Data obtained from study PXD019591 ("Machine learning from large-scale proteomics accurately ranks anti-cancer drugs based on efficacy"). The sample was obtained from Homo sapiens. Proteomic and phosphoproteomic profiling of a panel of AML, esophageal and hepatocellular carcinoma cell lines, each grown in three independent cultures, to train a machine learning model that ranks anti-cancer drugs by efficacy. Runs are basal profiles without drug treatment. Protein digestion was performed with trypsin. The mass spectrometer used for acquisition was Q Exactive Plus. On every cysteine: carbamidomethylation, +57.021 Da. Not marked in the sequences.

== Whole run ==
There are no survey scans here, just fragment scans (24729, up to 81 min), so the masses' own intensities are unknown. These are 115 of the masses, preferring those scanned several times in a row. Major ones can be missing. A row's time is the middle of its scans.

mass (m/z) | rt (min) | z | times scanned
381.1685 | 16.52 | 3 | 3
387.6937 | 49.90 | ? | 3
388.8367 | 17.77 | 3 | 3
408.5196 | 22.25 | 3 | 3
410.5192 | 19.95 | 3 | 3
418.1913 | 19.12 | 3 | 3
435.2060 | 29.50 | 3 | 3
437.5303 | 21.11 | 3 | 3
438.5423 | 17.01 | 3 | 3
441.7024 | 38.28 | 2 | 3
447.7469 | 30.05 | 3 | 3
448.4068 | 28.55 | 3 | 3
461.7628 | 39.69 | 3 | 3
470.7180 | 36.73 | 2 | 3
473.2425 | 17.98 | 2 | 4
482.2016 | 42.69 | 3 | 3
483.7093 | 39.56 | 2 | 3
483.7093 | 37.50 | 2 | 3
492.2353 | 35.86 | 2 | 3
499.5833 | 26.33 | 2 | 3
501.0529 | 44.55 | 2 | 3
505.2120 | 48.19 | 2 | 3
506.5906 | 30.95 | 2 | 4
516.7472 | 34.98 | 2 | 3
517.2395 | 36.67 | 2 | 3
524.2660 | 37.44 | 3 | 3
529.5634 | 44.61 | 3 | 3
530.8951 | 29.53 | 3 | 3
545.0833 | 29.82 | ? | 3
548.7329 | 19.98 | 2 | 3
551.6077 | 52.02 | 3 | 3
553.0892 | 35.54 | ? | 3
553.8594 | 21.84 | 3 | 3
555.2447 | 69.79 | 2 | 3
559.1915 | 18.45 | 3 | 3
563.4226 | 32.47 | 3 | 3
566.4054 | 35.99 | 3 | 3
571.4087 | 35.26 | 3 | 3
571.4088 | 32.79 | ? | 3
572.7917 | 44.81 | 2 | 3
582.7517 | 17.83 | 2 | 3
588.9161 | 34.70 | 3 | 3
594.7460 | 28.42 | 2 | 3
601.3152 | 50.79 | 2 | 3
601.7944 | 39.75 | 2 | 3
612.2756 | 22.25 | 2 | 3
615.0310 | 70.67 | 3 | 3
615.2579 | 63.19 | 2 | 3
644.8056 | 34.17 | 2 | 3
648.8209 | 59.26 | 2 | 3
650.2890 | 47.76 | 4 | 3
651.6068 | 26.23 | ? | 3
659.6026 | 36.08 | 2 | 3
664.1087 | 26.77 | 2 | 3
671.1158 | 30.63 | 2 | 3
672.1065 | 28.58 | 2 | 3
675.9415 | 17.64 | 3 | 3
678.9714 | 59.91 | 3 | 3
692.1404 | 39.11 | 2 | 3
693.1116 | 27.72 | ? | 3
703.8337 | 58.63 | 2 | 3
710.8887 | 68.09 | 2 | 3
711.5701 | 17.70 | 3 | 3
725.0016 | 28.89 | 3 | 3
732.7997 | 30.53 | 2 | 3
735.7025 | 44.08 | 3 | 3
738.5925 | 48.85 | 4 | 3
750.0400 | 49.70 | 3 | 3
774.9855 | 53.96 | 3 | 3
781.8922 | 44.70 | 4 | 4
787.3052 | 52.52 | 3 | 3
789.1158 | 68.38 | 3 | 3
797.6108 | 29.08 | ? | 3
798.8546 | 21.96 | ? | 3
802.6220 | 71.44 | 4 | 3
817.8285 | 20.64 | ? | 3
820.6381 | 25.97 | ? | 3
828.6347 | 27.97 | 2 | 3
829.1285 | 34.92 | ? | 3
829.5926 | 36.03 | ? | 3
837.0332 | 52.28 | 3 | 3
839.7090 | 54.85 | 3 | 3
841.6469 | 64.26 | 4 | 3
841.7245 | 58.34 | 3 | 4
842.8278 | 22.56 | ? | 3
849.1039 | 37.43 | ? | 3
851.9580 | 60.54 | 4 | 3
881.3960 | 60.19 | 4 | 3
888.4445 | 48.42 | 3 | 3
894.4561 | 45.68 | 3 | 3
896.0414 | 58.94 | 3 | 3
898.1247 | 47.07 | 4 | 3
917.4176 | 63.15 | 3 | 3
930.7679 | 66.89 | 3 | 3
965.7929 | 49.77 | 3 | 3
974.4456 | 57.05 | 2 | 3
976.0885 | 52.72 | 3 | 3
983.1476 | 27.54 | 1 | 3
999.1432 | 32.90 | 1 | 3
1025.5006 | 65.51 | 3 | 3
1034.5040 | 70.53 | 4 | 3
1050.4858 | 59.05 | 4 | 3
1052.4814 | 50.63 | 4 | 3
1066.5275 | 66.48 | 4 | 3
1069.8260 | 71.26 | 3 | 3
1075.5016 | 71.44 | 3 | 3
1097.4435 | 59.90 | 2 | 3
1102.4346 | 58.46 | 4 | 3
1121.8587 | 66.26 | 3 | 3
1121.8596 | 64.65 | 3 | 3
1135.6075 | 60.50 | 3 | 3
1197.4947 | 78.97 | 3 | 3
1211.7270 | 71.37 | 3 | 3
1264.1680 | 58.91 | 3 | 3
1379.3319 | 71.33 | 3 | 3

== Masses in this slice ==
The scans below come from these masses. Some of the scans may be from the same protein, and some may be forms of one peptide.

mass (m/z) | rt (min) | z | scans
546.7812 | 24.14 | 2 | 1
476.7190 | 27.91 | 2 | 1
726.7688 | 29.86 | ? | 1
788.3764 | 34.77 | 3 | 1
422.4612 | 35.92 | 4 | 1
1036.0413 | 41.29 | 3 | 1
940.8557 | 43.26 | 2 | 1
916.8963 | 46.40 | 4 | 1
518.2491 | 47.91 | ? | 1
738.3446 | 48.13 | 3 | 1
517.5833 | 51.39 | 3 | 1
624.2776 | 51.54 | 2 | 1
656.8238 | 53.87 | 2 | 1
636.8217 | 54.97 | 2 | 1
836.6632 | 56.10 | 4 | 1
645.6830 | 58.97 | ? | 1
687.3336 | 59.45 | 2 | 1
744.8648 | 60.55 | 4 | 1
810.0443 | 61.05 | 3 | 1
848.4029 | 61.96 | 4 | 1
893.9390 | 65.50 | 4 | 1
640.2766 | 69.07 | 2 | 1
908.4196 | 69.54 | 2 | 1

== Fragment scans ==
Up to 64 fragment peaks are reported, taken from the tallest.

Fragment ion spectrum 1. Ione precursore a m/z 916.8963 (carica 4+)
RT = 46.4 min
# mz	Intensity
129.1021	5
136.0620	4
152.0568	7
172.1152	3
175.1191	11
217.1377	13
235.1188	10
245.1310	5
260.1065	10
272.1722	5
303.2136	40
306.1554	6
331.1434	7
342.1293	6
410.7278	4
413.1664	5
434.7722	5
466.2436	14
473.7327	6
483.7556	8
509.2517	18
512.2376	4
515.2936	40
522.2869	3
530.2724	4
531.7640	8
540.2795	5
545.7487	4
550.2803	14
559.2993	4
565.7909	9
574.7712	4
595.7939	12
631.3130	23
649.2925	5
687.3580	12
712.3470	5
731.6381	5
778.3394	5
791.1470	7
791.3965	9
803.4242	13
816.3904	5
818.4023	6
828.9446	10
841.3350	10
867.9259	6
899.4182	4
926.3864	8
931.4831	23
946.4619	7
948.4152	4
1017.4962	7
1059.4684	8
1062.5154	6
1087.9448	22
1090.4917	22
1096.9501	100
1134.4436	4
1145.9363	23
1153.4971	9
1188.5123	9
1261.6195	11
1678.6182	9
Leading candidate: not identified

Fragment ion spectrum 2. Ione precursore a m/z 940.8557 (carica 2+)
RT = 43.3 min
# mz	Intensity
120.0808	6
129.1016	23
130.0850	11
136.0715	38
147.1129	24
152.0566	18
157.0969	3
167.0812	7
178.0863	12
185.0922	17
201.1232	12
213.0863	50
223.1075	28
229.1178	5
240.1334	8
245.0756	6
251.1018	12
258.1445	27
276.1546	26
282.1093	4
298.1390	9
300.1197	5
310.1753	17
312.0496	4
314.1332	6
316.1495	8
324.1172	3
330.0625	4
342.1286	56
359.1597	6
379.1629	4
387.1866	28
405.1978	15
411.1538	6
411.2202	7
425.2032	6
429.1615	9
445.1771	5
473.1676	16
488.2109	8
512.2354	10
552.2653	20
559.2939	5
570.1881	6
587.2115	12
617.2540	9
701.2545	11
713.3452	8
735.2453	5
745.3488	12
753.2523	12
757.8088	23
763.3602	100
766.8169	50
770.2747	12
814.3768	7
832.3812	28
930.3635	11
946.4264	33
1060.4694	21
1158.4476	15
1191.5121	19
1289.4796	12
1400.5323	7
Leading candidate: YSPDEMNNS[+79.9663]PNFEEK
How sure: 0.99
Alternative assignments: n/a
Peaks accounted for:
763.3602  y6
342.1286  int. PDE
766.8169  y13-98^2
213.0863  int. PD
946.4264  y8-98
832.3812  y7-98
387.1866  y3-18
223.1075  a2
258.1445  y2-18
276.1546  y2
147.1129  y1
129.1016  y1-18
1060.4694  y9-98
552.2653  y4
1191.5121  y10-98
185.0922  int. SP
473.1676  int. PDEM
1158.4476  y9
405.1978  y3
251.1018  b2
745.3488  y6-18
1289.4796  y10
587.2115  int. PDEMN
130.0850  y1-17
701.2545  y11-17^2
930.3635  y7
617.2540  int. PNFEE
429.1615  int. SPDE
488.2109  int. PNFE
167.0812  int. SP-18
120.0808  imm(F)
245.0756  int. DE
300.1197  int. SPD
282.1093  int. SPD-18
157.0969  int. SP-28
324.1172  int. PDE-18

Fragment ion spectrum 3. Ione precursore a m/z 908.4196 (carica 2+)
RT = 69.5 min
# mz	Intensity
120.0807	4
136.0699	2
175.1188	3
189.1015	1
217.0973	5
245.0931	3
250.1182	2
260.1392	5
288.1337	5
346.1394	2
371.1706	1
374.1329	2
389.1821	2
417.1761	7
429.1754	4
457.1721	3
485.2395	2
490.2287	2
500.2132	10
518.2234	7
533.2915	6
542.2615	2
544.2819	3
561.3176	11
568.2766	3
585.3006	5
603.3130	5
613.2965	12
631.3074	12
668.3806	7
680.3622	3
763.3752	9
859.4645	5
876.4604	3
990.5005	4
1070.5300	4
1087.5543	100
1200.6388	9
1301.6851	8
Leading candidate: AS[+79.9663]FETLPNISDLCLR
How sure: 0.99
Alternative assignments: n/a
Peaks accounted for:
1087.5543  y9
631.3074  b6-98
561.3176  y4
763.3752  y6
1200.6388  y10
1301.6851  y11
518.2234  b5-98
417.1761  b4-98
288.1337  b3-98
1070.5300  y9-17
990.5005  y8
120.0807  imm(F)
544.2819  y9^2
876.4604  y7
175.1188  y1

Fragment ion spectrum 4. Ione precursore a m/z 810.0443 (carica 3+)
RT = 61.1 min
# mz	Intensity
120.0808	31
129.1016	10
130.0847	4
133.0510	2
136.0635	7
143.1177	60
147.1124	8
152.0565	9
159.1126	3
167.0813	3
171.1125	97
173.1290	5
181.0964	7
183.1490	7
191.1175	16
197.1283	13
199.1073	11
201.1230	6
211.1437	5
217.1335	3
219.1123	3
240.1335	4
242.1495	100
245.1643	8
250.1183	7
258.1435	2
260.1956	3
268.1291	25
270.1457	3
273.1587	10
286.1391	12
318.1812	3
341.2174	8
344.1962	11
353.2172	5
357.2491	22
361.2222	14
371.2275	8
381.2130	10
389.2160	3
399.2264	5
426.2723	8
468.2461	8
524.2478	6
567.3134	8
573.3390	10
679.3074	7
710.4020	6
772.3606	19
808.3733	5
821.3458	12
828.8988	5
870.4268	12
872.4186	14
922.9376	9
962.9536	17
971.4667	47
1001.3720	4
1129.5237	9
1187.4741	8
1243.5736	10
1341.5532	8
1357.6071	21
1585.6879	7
Leading candidate: GIAFPTSISVNNCVCHFS[+79.9663]PLK
How sure: 0.99
Alternative assignments: n/a
Peaks accounted for:
242.1495  b3
171.1125  b2
143.1177  a2
971.4667  y17-98^2
120.0808  imm(F)
268.1291  int. PTS-18
357.2491  y3
1357.6071  y11-98
772.3606  y13-98^2
191.1175  int. AF-28
872.4186  y15-98^2
361.2222  a4
870.4268  y7-98
286.1391  int. PTS
821.3458  y13^2
199.1073  int. PT
129.1016  y1-18
1243.5736  y10-98
573.3390  y5-98
922.9376  y16-98^2
1341.5532  y10
426.2723  y4-98
147.1124  y1
679.3074  y11-98^2
183.1490  int. PL-28
181.0964  int. PT-18
201.1230  int. SI
710.4020  y6-98
524.2478  y4
399.2264  int. PTSI
828.8988  y14-98^2
211.1437  int. PL
173.1290  int. SI-28
808.3733  y6
130.0847  y1-17
260.1956  y2
389.2160  b4
219.1123  int. AF

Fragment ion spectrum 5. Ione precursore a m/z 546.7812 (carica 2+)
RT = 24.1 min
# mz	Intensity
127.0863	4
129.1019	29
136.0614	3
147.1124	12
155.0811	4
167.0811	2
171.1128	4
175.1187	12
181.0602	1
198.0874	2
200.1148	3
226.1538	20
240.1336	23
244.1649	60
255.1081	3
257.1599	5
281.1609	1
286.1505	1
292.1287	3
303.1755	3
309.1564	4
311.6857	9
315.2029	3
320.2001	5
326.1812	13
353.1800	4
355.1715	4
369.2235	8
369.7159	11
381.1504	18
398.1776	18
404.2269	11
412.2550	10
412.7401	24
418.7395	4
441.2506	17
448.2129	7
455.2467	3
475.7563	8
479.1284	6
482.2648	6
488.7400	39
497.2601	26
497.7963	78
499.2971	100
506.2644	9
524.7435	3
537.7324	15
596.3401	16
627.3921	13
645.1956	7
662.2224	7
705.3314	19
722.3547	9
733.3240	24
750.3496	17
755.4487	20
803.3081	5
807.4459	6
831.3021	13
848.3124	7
Leading candidate: LGS[+79.9663]QKPVQR
How sure: 0.99
Alternative assignments: n/a
Peaks accounted for:
499.2971  y4
497.7963  prec-98^2
412.7401  y7-98^2
240.1336  b3-98
755.4487  y6
441.2506  y8-98^2
627.3921  y5
175.1187  y1
369.7159  y6-17^2
482.2648  y4-17
171.1128  b2
303.1755  y2
286.1505  y2-17

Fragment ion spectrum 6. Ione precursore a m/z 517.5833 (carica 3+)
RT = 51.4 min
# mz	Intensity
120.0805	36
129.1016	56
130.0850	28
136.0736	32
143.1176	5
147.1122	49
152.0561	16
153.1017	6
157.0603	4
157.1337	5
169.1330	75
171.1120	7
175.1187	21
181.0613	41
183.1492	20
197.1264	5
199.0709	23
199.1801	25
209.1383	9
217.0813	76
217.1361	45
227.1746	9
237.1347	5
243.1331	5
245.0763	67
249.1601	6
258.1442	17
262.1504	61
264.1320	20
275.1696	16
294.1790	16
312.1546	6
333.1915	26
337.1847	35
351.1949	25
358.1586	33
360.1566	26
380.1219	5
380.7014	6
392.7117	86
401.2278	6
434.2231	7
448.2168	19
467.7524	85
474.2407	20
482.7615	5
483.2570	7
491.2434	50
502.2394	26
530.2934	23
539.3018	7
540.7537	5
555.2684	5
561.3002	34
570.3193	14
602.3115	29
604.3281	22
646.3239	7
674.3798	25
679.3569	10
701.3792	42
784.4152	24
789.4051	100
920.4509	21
Leading candidate: DEILPTT[+79.9663]PISEQK
How sure: 0.98
Alternative assignments: n/a
Peaks accounted for:
392.7117  y7-98^2
217.0813  a2
245.0763  b2
129.1016  y1-18
491.2434  y4
147.1122  y1
701.3792  y6
358.1586  b3
130.0850  y1-17
351.1949  y6^2
784.4152  y7-98
604.3281  y5
258.1442  y2-17
275.1696  y2
380.1219  int. PTT[+79.9663]
540.7537  y9^2

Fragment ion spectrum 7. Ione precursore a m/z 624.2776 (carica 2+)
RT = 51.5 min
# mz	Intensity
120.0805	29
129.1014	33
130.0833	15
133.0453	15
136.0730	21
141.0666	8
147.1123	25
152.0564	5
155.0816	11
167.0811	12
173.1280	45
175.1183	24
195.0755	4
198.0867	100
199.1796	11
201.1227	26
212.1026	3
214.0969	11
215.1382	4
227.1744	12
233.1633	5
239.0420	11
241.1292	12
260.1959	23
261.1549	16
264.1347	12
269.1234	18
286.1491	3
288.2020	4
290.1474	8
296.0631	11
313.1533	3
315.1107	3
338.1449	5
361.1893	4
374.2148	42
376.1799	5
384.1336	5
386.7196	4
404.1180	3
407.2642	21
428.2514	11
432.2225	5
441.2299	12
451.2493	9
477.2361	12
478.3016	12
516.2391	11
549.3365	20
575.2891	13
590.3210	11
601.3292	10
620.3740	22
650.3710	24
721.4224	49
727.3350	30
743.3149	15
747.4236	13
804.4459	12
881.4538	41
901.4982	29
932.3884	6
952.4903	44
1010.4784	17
Leading candidate: S[+79.9663]AGACTAAAFLK
How sure: 0.99
Alternative assignments: n/a
Peaks accounted for:
198.0867  b3-98
721.4224  y7
952.4903  y9
881.4538  y8
129.1014  y1-18
120.0805  imm(F)
147.1123  y1
260.1959  y2
620.3740  y6
407.2642  y3
549.3365  y5
269.1234  b4-98
743.3149  b9-98
575.2891  prec-98^2
478.3016  y4
441.2299  y8^2
239.0420  b2
296.0631  b3
290.1474  int. AAF
141.0666  b2-98
432.2225  y8-18^2

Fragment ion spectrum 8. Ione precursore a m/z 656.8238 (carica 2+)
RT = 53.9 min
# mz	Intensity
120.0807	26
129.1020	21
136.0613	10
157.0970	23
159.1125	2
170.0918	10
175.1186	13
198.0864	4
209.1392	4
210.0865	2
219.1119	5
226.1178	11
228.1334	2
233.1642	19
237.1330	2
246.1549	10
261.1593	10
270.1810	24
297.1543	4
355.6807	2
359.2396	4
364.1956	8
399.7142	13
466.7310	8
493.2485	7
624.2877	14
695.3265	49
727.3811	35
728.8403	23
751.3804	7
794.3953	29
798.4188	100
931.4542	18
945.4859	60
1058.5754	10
Leading candidate: GVLFAS[+79.9663]GQNLAR
How sure: 0.99
Alternative assignments: n/a
Peaks accounted for:
798.4188  y8-98
945.4859  y9-98
727.3811  y7-98
120.0807  imm(F)
270.1810  b3
157.0970  b2
129.1020  a2
233.1642  int. LF-28
399.7142  y8-98^2
175.1186  y1
1058.5754  y10-98
261.1593  int. LF
246.1549  y2
364.1956  y7-98^2
219.1119  int. FA
359.2396  y3
228.1334  int. NL

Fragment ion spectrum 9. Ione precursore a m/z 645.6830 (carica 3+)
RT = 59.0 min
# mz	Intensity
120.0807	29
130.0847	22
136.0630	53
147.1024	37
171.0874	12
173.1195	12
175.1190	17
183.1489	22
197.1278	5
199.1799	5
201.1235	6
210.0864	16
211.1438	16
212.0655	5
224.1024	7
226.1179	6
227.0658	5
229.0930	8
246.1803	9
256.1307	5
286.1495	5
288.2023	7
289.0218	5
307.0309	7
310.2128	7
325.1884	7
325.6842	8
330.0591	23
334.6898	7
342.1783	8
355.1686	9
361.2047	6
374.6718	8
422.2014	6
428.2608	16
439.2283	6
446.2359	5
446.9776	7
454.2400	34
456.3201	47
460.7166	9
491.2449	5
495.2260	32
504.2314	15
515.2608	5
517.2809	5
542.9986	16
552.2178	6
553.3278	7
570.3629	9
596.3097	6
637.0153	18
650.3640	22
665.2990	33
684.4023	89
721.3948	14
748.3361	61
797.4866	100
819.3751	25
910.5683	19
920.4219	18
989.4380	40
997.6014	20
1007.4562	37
Leading candidate: RES[+79.9663]VLTATSILNNPIVK
How sure: 0.99
Alternative assignments: n/a
Peaks accounted for:
797.4866  y7
684.4023  y6
748.3361  b6-18
456.3201  y4
1007.4562  b9-18
454.2400  b4-98
665.2990  b5
819.3751  b7-18
130.0847  y1-17
183.1489  int. PI-28
997.6014  y9
910.5683  y8
920.4219  b8-18
211.1438  int. PI
504.2314  b9-18^2
570.3629  y5
246.1803  y2
355.1686  b3-98
460.7166  b8-18^2
229.0930  int. NN
374.6718  b6-18^2
342.1783  int. LNN
325.1884  int. NPI
334.6898  b6-98^2
310.2128  int. PIV
553.3278  y5-17
439.2283  int. LNNP
201.1235  int. SI
552.2178  b4
286.1495  b2

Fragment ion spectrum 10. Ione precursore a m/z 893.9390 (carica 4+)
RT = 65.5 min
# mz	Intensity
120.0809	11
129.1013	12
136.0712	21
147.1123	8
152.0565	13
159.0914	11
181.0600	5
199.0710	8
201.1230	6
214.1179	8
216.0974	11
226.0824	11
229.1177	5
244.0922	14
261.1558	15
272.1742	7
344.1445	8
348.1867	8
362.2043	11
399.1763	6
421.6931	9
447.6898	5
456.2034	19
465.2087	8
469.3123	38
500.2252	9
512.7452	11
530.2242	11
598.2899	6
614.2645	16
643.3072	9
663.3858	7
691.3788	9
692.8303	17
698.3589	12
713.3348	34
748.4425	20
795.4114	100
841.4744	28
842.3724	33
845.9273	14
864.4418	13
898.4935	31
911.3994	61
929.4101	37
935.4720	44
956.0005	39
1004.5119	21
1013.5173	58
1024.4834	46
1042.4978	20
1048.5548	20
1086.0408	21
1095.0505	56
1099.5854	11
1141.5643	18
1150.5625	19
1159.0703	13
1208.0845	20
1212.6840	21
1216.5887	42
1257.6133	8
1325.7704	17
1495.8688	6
Leading candidate: [+43.0058]-FAHTNVESLVNEYDDNGEGIILFRPSHLTNK
How sure: 0.55
Alternative assignments: n/a
Peaks accounted for:
911.3994  b8-18
1013.5173  y18^2
1095.0505  y19^2
1024.4834  b9-18
1216.5887  y21^2
956.0005  y17^2
929.4101  b8
713.3348  b6
842.3724  b7
898.4935  y16^2
841.4744  y15^2
1004.5119  y18-18^2
1086.0408  y19-18^2
1212.6840  y10
748.4425  y13^2
1208.0845  y21-17^2
1042.4978  b9
456.2034  b8-18^2
1150.5625  y20-18^2
1141.5643  b10
1325.7704  y11
692.8303  b12^2
614.2645  b5
261.1558  y2
244.0922  int. NE
129.1013  y1-18
512.7452  b9-18^2
226.0824  int. NE-18
216.0974  int. TN
120.0809  imm(F)
362.2043  y3
1099.5854  y9
500.2252  b4
421.6931  b7^2
465.2087  b8^2
1257.6133  y22-17^2
147.1123  y1
214.1179  int. NV
663.3858  y11^2
399.1763  b3
1495.8688  y13
201.1230  int. SL
229.1177  int. VE

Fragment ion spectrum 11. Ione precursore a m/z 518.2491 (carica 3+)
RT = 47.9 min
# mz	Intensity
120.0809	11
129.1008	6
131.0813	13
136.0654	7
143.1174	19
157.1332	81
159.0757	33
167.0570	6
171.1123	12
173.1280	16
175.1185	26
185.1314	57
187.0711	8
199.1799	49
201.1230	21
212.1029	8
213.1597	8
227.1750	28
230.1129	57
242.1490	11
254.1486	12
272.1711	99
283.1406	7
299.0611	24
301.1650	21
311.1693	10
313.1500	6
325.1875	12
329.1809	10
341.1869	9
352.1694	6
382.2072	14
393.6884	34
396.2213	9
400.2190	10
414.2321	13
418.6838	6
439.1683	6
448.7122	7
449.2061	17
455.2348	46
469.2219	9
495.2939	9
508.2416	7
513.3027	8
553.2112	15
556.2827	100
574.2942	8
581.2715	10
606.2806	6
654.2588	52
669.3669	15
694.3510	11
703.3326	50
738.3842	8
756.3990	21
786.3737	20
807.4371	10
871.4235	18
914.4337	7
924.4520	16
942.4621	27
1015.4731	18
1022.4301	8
Leading candidate: ALSAAVADSLTNS[+79.9663]PR
How sure: 0.99
Alternative assignments: n/a
Peaks accounted for:
556.2827  y5-98
272.1711  y2
157.1332  a2
230.1129  int. SAA
654.2588  y5
455.2348  y4-98
159.0757  int. SA
942.4621  y9-98
175.1185  y1
756.3990  y7-98
201.1230  int. LS
143.1174  int. AV-28
871.4235  y8-98
173.1280  int. LS-28
553.2112  y4
669.3669  y6-98
414.2321  b5
131.0813  int. SA-28
254.1486  b3-18
325.1875  b4-18
171.1123  int. AV
242.1490  int. AAV
329.1809  int. LTN
311.1693  int. LTN-18
396.2213  b5-18
495.2939  b6-18
212.1029  int. SAA-18
1022.4301  y9-18
513.3027  b6
187.0711  int. AD
418.6838  y7-18^2
439.1683  y3

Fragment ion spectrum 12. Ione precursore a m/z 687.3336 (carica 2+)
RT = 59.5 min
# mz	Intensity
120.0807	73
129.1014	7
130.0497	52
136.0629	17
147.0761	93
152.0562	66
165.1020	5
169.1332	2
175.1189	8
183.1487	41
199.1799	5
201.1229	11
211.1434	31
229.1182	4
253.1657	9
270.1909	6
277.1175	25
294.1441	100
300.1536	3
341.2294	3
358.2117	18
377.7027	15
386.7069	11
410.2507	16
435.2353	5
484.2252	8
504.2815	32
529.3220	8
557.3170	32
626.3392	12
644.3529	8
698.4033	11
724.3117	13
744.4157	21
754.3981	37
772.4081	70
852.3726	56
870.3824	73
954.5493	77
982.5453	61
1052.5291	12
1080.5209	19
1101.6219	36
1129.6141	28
Leading candidate: LRAS[+79.9663]FSQPLFQ
How sure: 0.99
Alternative assignments: n/a
Peaks accounted for:
294.1441  y2
147.0761  y1
870.3824  b7
120.0807  imm(F)
772.4081  b7-98
982.5453  b9-98
852.3726  b7-18
130.0497  y1-17
183.1487  int. PL-28
557.3170  b5-98
504.2815  y4
211.1434  int. PL
1129.6141  b10-98
277.1175  y2-17
1080.5209  b9
358.2117  int. PLF
410.2507  b4-98
724.3117  b6-18
1052.5291  a9
386.7069  b7-98^2
253.1657  b2-17
484.2252  b8^2
644.3529  b6-98
270.1909  b2
435.2353  b8-98^2
341.2294  b3

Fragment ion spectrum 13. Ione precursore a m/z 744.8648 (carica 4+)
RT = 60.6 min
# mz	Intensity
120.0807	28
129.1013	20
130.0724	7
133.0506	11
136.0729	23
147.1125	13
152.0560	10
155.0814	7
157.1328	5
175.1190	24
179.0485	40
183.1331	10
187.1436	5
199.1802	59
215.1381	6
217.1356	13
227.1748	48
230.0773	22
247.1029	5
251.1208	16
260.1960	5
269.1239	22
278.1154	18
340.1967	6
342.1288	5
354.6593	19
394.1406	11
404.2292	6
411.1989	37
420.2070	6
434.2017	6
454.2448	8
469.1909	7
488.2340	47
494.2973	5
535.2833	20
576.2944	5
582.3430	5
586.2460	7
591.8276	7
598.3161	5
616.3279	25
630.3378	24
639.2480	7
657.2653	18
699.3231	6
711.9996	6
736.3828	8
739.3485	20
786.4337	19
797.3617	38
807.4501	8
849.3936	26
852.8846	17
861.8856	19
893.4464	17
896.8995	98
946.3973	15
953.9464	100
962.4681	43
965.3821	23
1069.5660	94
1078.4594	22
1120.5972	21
Leading candidate: FHDTSS[+79.9663]PLLISGTSAAELPWAVKPEDK
How sure: 0.60
Alternative assignments: FHDTS[+79.9663]SPLLISGTSAAELPWAVKPEDK (0.15); FHDT[+79.9663]SSPLLISGTSAAELPWAVKPEDK (0.10)
Positional isomers that this scan does not fully resolve.
Peaks accounted for, taking the likeliest candidate:
1069.5660  y9
488.2340  y4
120.0807  imm(F)
616.3279  y5
965.3821  b8
1078.4594  b9
535.2833  y9^2
129.1013  y1-18
786.4337  y7
657.2653  b6-98
893.4464  y17^2
147.1125  y1
454.2448  int. PWAV
591.8276  y10^2
434.2017  b8-98^2
582.3430  int. PWAVK
342.1288  int. PED
598.3161  y5-18

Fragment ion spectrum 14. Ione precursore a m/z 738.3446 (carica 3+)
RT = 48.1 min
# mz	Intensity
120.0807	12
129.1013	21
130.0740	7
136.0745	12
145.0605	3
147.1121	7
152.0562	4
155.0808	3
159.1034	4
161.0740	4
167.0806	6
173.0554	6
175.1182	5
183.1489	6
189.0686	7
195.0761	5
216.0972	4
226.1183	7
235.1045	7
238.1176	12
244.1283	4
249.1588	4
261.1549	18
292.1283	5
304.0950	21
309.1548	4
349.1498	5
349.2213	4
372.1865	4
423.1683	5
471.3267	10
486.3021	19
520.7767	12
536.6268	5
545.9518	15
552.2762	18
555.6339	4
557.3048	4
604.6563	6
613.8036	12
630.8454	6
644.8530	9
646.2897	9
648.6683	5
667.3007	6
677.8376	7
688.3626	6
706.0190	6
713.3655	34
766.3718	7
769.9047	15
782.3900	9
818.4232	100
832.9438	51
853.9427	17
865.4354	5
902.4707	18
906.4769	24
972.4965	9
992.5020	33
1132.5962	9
Leading candidate: MGDFGS[+79.9663]IHRPGIVVDYQNK
How sure: 0.99
Alternative assignments: n/a
Peaks accounted for:
832.9438  y15-98^2
992.5020  y18-98^2
906.4769  y16-98^2
129.1013  y1-18
304.0950  b3
552.2762  y4
261.1549  y2
136.0745  imm(Y)
120.0807  imm(F)
644.8530  y11^2
1132.5962  y10
782.3900  b15-98^2
147.1121  y1
189.0686  b2
766.3718  y6
667.3007  y5
865.4354  y7
244.1283  y2-17
372.1865  y3-17
161.0740  a2

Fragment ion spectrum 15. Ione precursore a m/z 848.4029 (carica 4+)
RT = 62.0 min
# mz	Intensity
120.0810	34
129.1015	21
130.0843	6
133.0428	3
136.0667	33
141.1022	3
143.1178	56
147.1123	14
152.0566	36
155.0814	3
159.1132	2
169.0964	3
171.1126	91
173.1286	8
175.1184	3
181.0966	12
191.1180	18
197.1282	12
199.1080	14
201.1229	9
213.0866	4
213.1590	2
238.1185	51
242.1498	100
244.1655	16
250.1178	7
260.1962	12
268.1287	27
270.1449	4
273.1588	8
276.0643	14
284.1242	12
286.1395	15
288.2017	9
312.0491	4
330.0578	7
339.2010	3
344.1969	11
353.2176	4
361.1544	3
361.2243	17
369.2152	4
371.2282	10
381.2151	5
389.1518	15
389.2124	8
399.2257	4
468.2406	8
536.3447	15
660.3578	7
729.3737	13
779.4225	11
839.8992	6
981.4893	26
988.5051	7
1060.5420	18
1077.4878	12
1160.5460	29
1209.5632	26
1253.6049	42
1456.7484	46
Relative to scan 4, this peptide measures about 962.47 Da heavier. Shared peaks include scan 4's b2, b3, b4, y1 and y2.
Leading candidate: GIAFPTSISVNNCVCHFS[+79.9663]PLKSDQDYILK
How sure: 0.85
Alternative assignments: n/a
Peaks accounted for:
242.1498  b3
171.1126  b2
143.1178  a2
1253.6049  y21-98^2
120.0810  imm(F)
1160.5460  y19-98^2
268.1287  int. PTS-18
981.4893  y8
129.1015  y1-18
361.2243  a4
536.3447  y4
286.1395  int. PTS
199.1080  int. PT
147.1123  y1
181.0966  int. PT-18
260.1962  y2
779.4225  y6
201.1229  int. SI
173.1286  int. SI-28
389.2124  b4
660.3578  y11^2
130.0843  y1-17
381.2151  y6-18^2
399.2257  int. PTSI
133.0428  imm(C(cam))

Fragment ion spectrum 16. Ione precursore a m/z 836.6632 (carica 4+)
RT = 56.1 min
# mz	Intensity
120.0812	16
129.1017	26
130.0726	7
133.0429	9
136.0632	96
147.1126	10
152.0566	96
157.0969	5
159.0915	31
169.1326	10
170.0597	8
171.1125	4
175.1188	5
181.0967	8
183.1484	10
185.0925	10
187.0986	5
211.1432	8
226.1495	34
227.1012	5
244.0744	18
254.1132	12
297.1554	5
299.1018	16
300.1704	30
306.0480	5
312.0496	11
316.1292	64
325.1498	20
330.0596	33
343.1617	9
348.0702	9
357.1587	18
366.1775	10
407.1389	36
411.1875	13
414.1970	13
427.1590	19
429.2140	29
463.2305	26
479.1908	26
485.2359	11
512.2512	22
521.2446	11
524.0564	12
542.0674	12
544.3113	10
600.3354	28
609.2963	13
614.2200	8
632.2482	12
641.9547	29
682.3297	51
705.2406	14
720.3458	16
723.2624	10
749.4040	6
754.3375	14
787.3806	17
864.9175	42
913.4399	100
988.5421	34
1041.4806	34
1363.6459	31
Leading candidate: LPKPPTDPLGAVFSPPQAS[+79.9663]PPQPSHGLQSCR
How sure: 0.90
Alternative assignments: n/a
Peaks accounted for:
913.4399  y17-98^2
682.3297  y12^2
864.9175  y16-98^2
1041.4806  y9
1363.6459  y12
429.2140  int. FSPP
641.9547  y17^3
512.2512  y9-18^2
120.0812  imm(F)
720.3458  y6
411.1875  int. PPTD
521.2446  y9^2
544.3113  b11^2
183.1484  a2
133.0429  imm(C(cam))
211.1432  b2
175.1188  y1
297.1554  int. PQA

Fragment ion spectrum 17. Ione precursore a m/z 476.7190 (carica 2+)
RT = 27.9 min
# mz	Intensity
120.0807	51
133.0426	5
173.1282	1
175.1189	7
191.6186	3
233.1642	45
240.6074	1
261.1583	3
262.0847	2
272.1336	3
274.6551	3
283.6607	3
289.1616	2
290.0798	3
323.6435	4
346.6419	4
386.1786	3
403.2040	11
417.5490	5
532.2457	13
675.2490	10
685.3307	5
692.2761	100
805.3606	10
Leading candidate: FICENNR
How sure: 0.99
Alternative assignments: n/a
Peaks accounted for:
692.2761  y5
120.0807  imm(F)
233.1642  a2
532.2457  y4
403.2040  y3
675.2490  y5-17
805.3606  y6
175.1189  y1
133.0426  imm(C(cam))
346.6419  y5^2
386.1786  y3-17
261.1583  b2
290.0798  int. CE
272.1336  y2-17
289.1616  y2
262.0847  int. CE-28

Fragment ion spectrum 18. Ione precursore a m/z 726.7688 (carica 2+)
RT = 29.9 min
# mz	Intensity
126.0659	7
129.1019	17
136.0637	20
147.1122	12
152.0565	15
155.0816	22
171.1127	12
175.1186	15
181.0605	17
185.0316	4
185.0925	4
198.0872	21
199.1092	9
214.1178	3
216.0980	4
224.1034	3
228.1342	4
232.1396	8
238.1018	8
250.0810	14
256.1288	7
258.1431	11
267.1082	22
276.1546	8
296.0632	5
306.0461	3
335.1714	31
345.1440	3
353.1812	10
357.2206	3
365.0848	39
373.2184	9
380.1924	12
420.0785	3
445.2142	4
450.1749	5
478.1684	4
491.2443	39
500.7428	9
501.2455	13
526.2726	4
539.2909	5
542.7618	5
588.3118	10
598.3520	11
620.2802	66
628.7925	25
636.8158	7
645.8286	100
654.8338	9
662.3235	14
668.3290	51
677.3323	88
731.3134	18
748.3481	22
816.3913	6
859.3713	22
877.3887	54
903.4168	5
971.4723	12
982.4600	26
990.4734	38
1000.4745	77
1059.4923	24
Leading candidate: S[+79.9663]QS[+79.9663]IEQESQEK
How sure: 0.99
Alternative assignments: n/a
Peaks accounted for:
620.2802  y5
877.3887  y7
365.0848  b3-98
491.2443  y4
990.4734  y8
1059.4923  y9-98
748.3481  y6
859.3713  y7-18
198.0872  b2-98
731.3134  y6-17
129.1019  y1-18
147.1122  y1
258.1431  y2-18
276.1546  y2
296.0632  b2
478.1684  b4-98

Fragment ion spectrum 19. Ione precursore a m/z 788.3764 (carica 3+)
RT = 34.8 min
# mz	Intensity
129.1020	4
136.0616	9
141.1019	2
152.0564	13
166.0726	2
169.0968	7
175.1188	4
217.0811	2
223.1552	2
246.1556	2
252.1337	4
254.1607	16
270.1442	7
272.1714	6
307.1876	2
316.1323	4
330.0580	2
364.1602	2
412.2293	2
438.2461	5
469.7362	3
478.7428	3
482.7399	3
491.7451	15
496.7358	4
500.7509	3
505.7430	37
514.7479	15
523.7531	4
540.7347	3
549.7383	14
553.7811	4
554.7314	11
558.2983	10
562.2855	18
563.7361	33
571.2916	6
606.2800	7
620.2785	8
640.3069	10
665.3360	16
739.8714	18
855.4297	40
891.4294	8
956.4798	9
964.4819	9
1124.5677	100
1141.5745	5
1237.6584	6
Leading candidate: RPASPSS[+79.9663]PEHLPATPAESPAQR
How sure: 0.60
Alternative assignments: RPASPS[+79.9663]SPEHLPATPAESPAQR (0.25)
Positional isomers that this scan does not fully resolve.
Peaks accounted for, taking the likeliest candidate:
1124.5677  y11
855.4297  y8
505.7430  y10-17^2
563.7361  b10^2
254.1607  b2
665.3360  b7-98
514.7479  b10-98^2
554.7314  b10-18^2
558.2983  y5
956.4798  y9
891.4294  b9-98
620.2785  b11^2
270.1442  int. PAT
169.0968  int. PA
571.2916  b11-98^2
1237.6584  y12
1141.5745  b11-98
175.1188  y1
553.7811  y11-18^2
252.1337  int. PAT-18
478.7428  y9^2
469.7362  y9-18^2
364.1602  int. PEH
412.2293  b4
141.1019  int. PA-28
307.1876  b3-18
217.0811  int. ES

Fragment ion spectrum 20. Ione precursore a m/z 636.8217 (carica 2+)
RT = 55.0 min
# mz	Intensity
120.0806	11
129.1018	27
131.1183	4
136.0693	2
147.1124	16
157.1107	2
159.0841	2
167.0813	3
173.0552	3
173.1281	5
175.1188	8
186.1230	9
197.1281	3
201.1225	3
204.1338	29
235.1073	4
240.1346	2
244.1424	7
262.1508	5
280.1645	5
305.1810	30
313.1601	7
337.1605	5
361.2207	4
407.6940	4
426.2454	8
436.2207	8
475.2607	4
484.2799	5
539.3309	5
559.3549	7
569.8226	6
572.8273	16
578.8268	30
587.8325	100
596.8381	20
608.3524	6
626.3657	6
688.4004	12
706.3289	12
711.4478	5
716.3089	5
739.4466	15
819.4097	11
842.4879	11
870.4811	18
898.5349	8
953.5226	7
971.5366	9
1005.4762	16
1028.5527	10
Leading candidate: RSS[+79.9663]LLSLMTGK
How sure: 0.80
Alternative assignments: RS[+79.9663]SLLSLMTGK (0.15)
Positional isomers that this scan does not fully resolve.
Peaks accounted for, taking the likeliest candidate:
587.8325  prec-98^2
305.1810  y3
204.1338  y2
129.1018  y1-18
870.4811  b8-98
147.1124  y1
739.4466  b7-98
706.3289  b6-18
819.4097  b7-18
1028.5527  b10-98
971.5366  b9-98
186.1230  y2-18
436.2207  y4
426.2454  b4-98
244.1424  b2
313.1601  b3-98
626.3657  b6-98
173.1281  int. LS-28
539.3309  b5-98
201.1225  int. LS

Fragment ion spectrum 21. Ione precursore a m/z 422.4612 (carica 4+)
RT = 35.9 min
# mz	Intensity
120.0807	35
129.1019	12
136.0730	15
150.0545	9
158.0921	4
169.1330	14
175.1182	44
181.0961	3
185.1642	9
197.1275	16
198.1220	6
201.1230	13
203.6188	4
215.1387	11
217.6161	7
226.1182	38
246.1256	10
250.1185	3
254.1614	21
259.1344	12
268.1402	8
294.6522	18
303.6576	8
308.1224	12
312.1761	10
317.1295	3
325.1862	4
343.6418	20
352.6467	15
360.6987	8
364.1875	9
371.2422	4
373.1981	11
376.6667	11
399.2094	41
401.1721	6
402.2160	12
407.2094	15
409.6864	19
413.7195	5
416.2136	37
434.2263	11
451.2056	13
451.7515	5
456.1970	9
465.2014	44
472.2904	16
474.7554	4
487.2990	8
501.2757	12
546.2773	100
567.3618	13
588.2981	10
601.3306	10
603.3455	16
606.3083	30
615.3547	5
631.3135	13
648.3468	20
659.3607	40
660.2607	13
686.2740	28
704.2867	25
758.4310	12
Leading candidate: RAS[+79.9663]HTAPQVLFSHR
How sure: 0.99
Alternative assignments: n/a
Peaks accounted for:
546.2773  y4
175.1182  y1
465.2014  b8^2
399.2094  y3
659.3607  y5
226.1182  int. PQ
416.2136  b8-98^2
120.0807  imm(F)
606.3083  b6-98
686.2740  b6-18
704.2867  b6
343.6418  b6-18^2
352.6467  b6^2
308.1224  b5-18^2
758.4310  y6
434.2263  b4-98
312.1761  y2
456.1970  b8-18^2
303.6576  b6-98^2
268.1402  b5-98^2
217.6161  b4-98^2
198.1220  int. PQ-28
401.1721  b7^2
158.0921  y1-17
325.1862  int. PQV
317.1295  b5^2

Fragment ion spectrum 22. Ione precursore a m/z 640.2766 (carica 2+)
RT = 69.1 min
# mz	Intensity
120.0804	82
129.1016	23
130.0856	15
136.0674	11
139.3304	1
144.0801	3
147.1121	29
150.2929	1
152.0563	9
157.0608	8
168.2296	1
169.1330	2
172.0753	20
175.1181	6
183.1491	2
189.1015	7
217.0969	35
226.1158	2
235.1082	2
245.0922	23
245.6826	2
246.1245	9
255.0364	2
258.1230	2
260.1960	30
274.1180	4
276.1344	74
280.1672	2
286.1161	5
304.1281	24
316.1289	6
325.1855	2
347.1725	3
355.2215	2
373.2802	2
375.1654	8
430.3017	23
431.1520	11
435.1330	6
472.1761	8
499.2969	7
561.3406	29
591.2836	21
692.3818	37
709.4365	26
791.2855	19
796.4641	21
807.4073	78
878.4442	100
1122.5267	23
Leading candidate: SS[+79.9663]FADMMGILK
How sure: 0.75
Alternative assignments: S[+79.9663]SFADMMGILK (0.25)
Positional isomers that this scan does not fully resolve.
Peaks accounted for, taking the likeliest candidate:
878.4442  y8
120.0804  imm(F)
807.4073  y7
692.3818  y6
260.1960  y2
147.1121  y1
561.3406  y5
304.1281  b3-98
430.3017  y4
129.1016  y1-18
591.2836  prec-98^2
130.0856  y1-17
375.1654  b4-98
157.0608  b2-98
435.1330  int. DMMG
373.2802  y3
255.0364  b2

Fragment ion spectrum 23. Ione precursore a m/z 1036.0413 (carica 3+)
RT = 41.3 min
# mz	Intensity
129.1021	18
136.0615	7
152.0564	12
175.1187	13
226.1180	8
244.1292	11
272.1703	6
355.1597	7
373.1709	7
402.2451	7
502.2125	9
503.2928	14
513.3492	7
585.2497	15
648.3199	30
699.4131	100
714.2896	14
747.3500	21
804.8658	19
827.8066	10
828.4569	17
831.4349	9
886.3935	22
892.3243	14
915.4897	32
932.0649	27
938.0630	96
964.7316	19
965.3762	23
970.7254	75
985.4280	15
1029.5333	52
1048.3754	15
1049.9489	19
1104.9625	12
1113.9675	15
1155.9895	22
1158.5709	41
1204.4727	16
Leading candidate: KDEET[+79.9663]EES[+79.9663]EYDS[+79.9663]EHENSEPVTNIR
How sure: 0.90
Alternative assignments: n/a
Peaks accounted for:
699.4131  y6
1029.5333  y9
1158.5709  y10
915.4897  y8
648.3199  y11^2
886.3935  y15-98^2
747.3500  y13-98^2
804.8658  y14-98^2
828.4569  y7
585.2497  b5-98
714.2896  b6-98
503.2928  y4
175.1187  y1
244.1292  b2
502.2125  b4
226.1180  b2-18
373.1709  b3
355.1597  b3-18
402.2451  y3

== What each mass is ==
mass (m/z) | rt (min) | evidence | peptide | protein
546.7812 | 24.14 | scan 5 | LGS[+79.9663]QKPVQR | TONSL
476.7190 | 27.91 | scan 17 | FICENNR | PDHA1
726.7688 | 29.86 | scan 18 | S[+79.9663]QS[+79.9663]IEQESQEK | PRPF38B
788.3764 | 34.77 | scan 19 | RPASPSS[+79.9663]PEHLPATPAESPAQR (site uncertain) | SUDS3
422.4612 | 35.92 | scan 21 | RAS[+79.9663]HTAPQVLFSHR | ARPC2
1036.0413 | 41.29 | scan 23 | KDEET[+79.9663]EES[+79.9663]EYDS[+79.9663]EHENSEPVTNIR | PCM1
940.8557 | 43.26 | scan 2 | YSPDEMNNS[+79.9663]PNFEEK | GSE1
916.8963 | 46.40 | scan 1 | unlabelled | -
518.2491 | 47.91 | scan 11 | ALSAAVADSLTNS[+79.9663]PR | GSE1
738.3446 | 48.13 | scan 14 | MGDFGS[+79.9663]IHRPGIVVDYQNK | ZNF326
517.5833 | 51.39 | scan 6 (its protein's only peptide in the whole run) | DEILPTT[+79.9663]PISEQK | RPS3 (rests on one peptide)
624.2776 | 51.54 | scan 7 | S[+79.9663]AGACTAAAFLK | LAP3
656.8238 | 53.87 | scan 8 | GVLFAS[+79.9663]GQNLAR | LAP3
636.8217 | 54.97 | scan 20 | RSS[+79.9663]LLSLMTGK (site uncertain) | RAB11FIP1
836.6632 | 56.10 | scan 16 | LPKPPTDPLGAVFSPPQAS[+79.9663]PPQPSHGLQSCR | ULK1
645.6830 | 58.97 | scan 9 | RES[+79.9663]VLTATSILNNPIVK | ZNF326
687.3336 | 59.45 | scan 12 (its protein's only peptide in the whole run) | LRAS[+79.9663]FSQPLFQ | FERMT3 (rests on one peptide)
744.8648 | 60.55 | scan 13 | FHDTSS[+79.9663]PLLISGTSAAELPWAVKPEDK (site uncertain) | EPS15
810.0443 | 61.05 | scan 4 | GIAFPTSISVNNCVCHFS[+79.9663]PLK | PA2G4
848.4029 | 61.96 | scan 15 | GIAFPTSISVNNCVCHFS[+79.9663]PLKSDQDYILK | PA2G4
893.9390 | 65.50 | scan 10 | [+43.0058]-FAHTNVESLVNEYDDNGEGIILFRPSHLTNK (uncertain) | PDIA3, if the peptide is right
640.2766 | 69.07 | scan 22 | SS[+79.9663]FADMMGILK (site uncertain) | MTFR1L
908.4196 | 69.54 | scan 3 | AS[+79.9663]FETLPNISDLCLR | MTFR1L

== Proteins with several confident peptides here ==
- Scans 2 and 11: 2 peptides of Genetic suppressor element 1 (GSE1, Q14687). These scans cover residues 849-863 and 897-911 of its 1217 residues.
- Scans 3 and 22: 2 peptides of Mitochondrial fission regulator 1-like (MTFR1L, Q9H019). These scans cover residues 40-54 and 237-247 of its 292 residues.
- Scans 4 and 15: 2 peptides of Proliferation-associated protein 2G4 (PA2G4, Q9UQ80). These scans cover residues 73-101 of its 394 residues.
- Scans 7 and 8: 2 peptides of Cytosol aminopeptidase (LAP3, P28838). These scans cover residues 189-200 and 458-469 of its 519 residues.
- Scans 9 and 14: 2 peptides of DBIRD complex subunit ZNF326 (ZNF326, Q5BKZ1). These scans cover residues 207-225 and 443-459 of its 582 residues.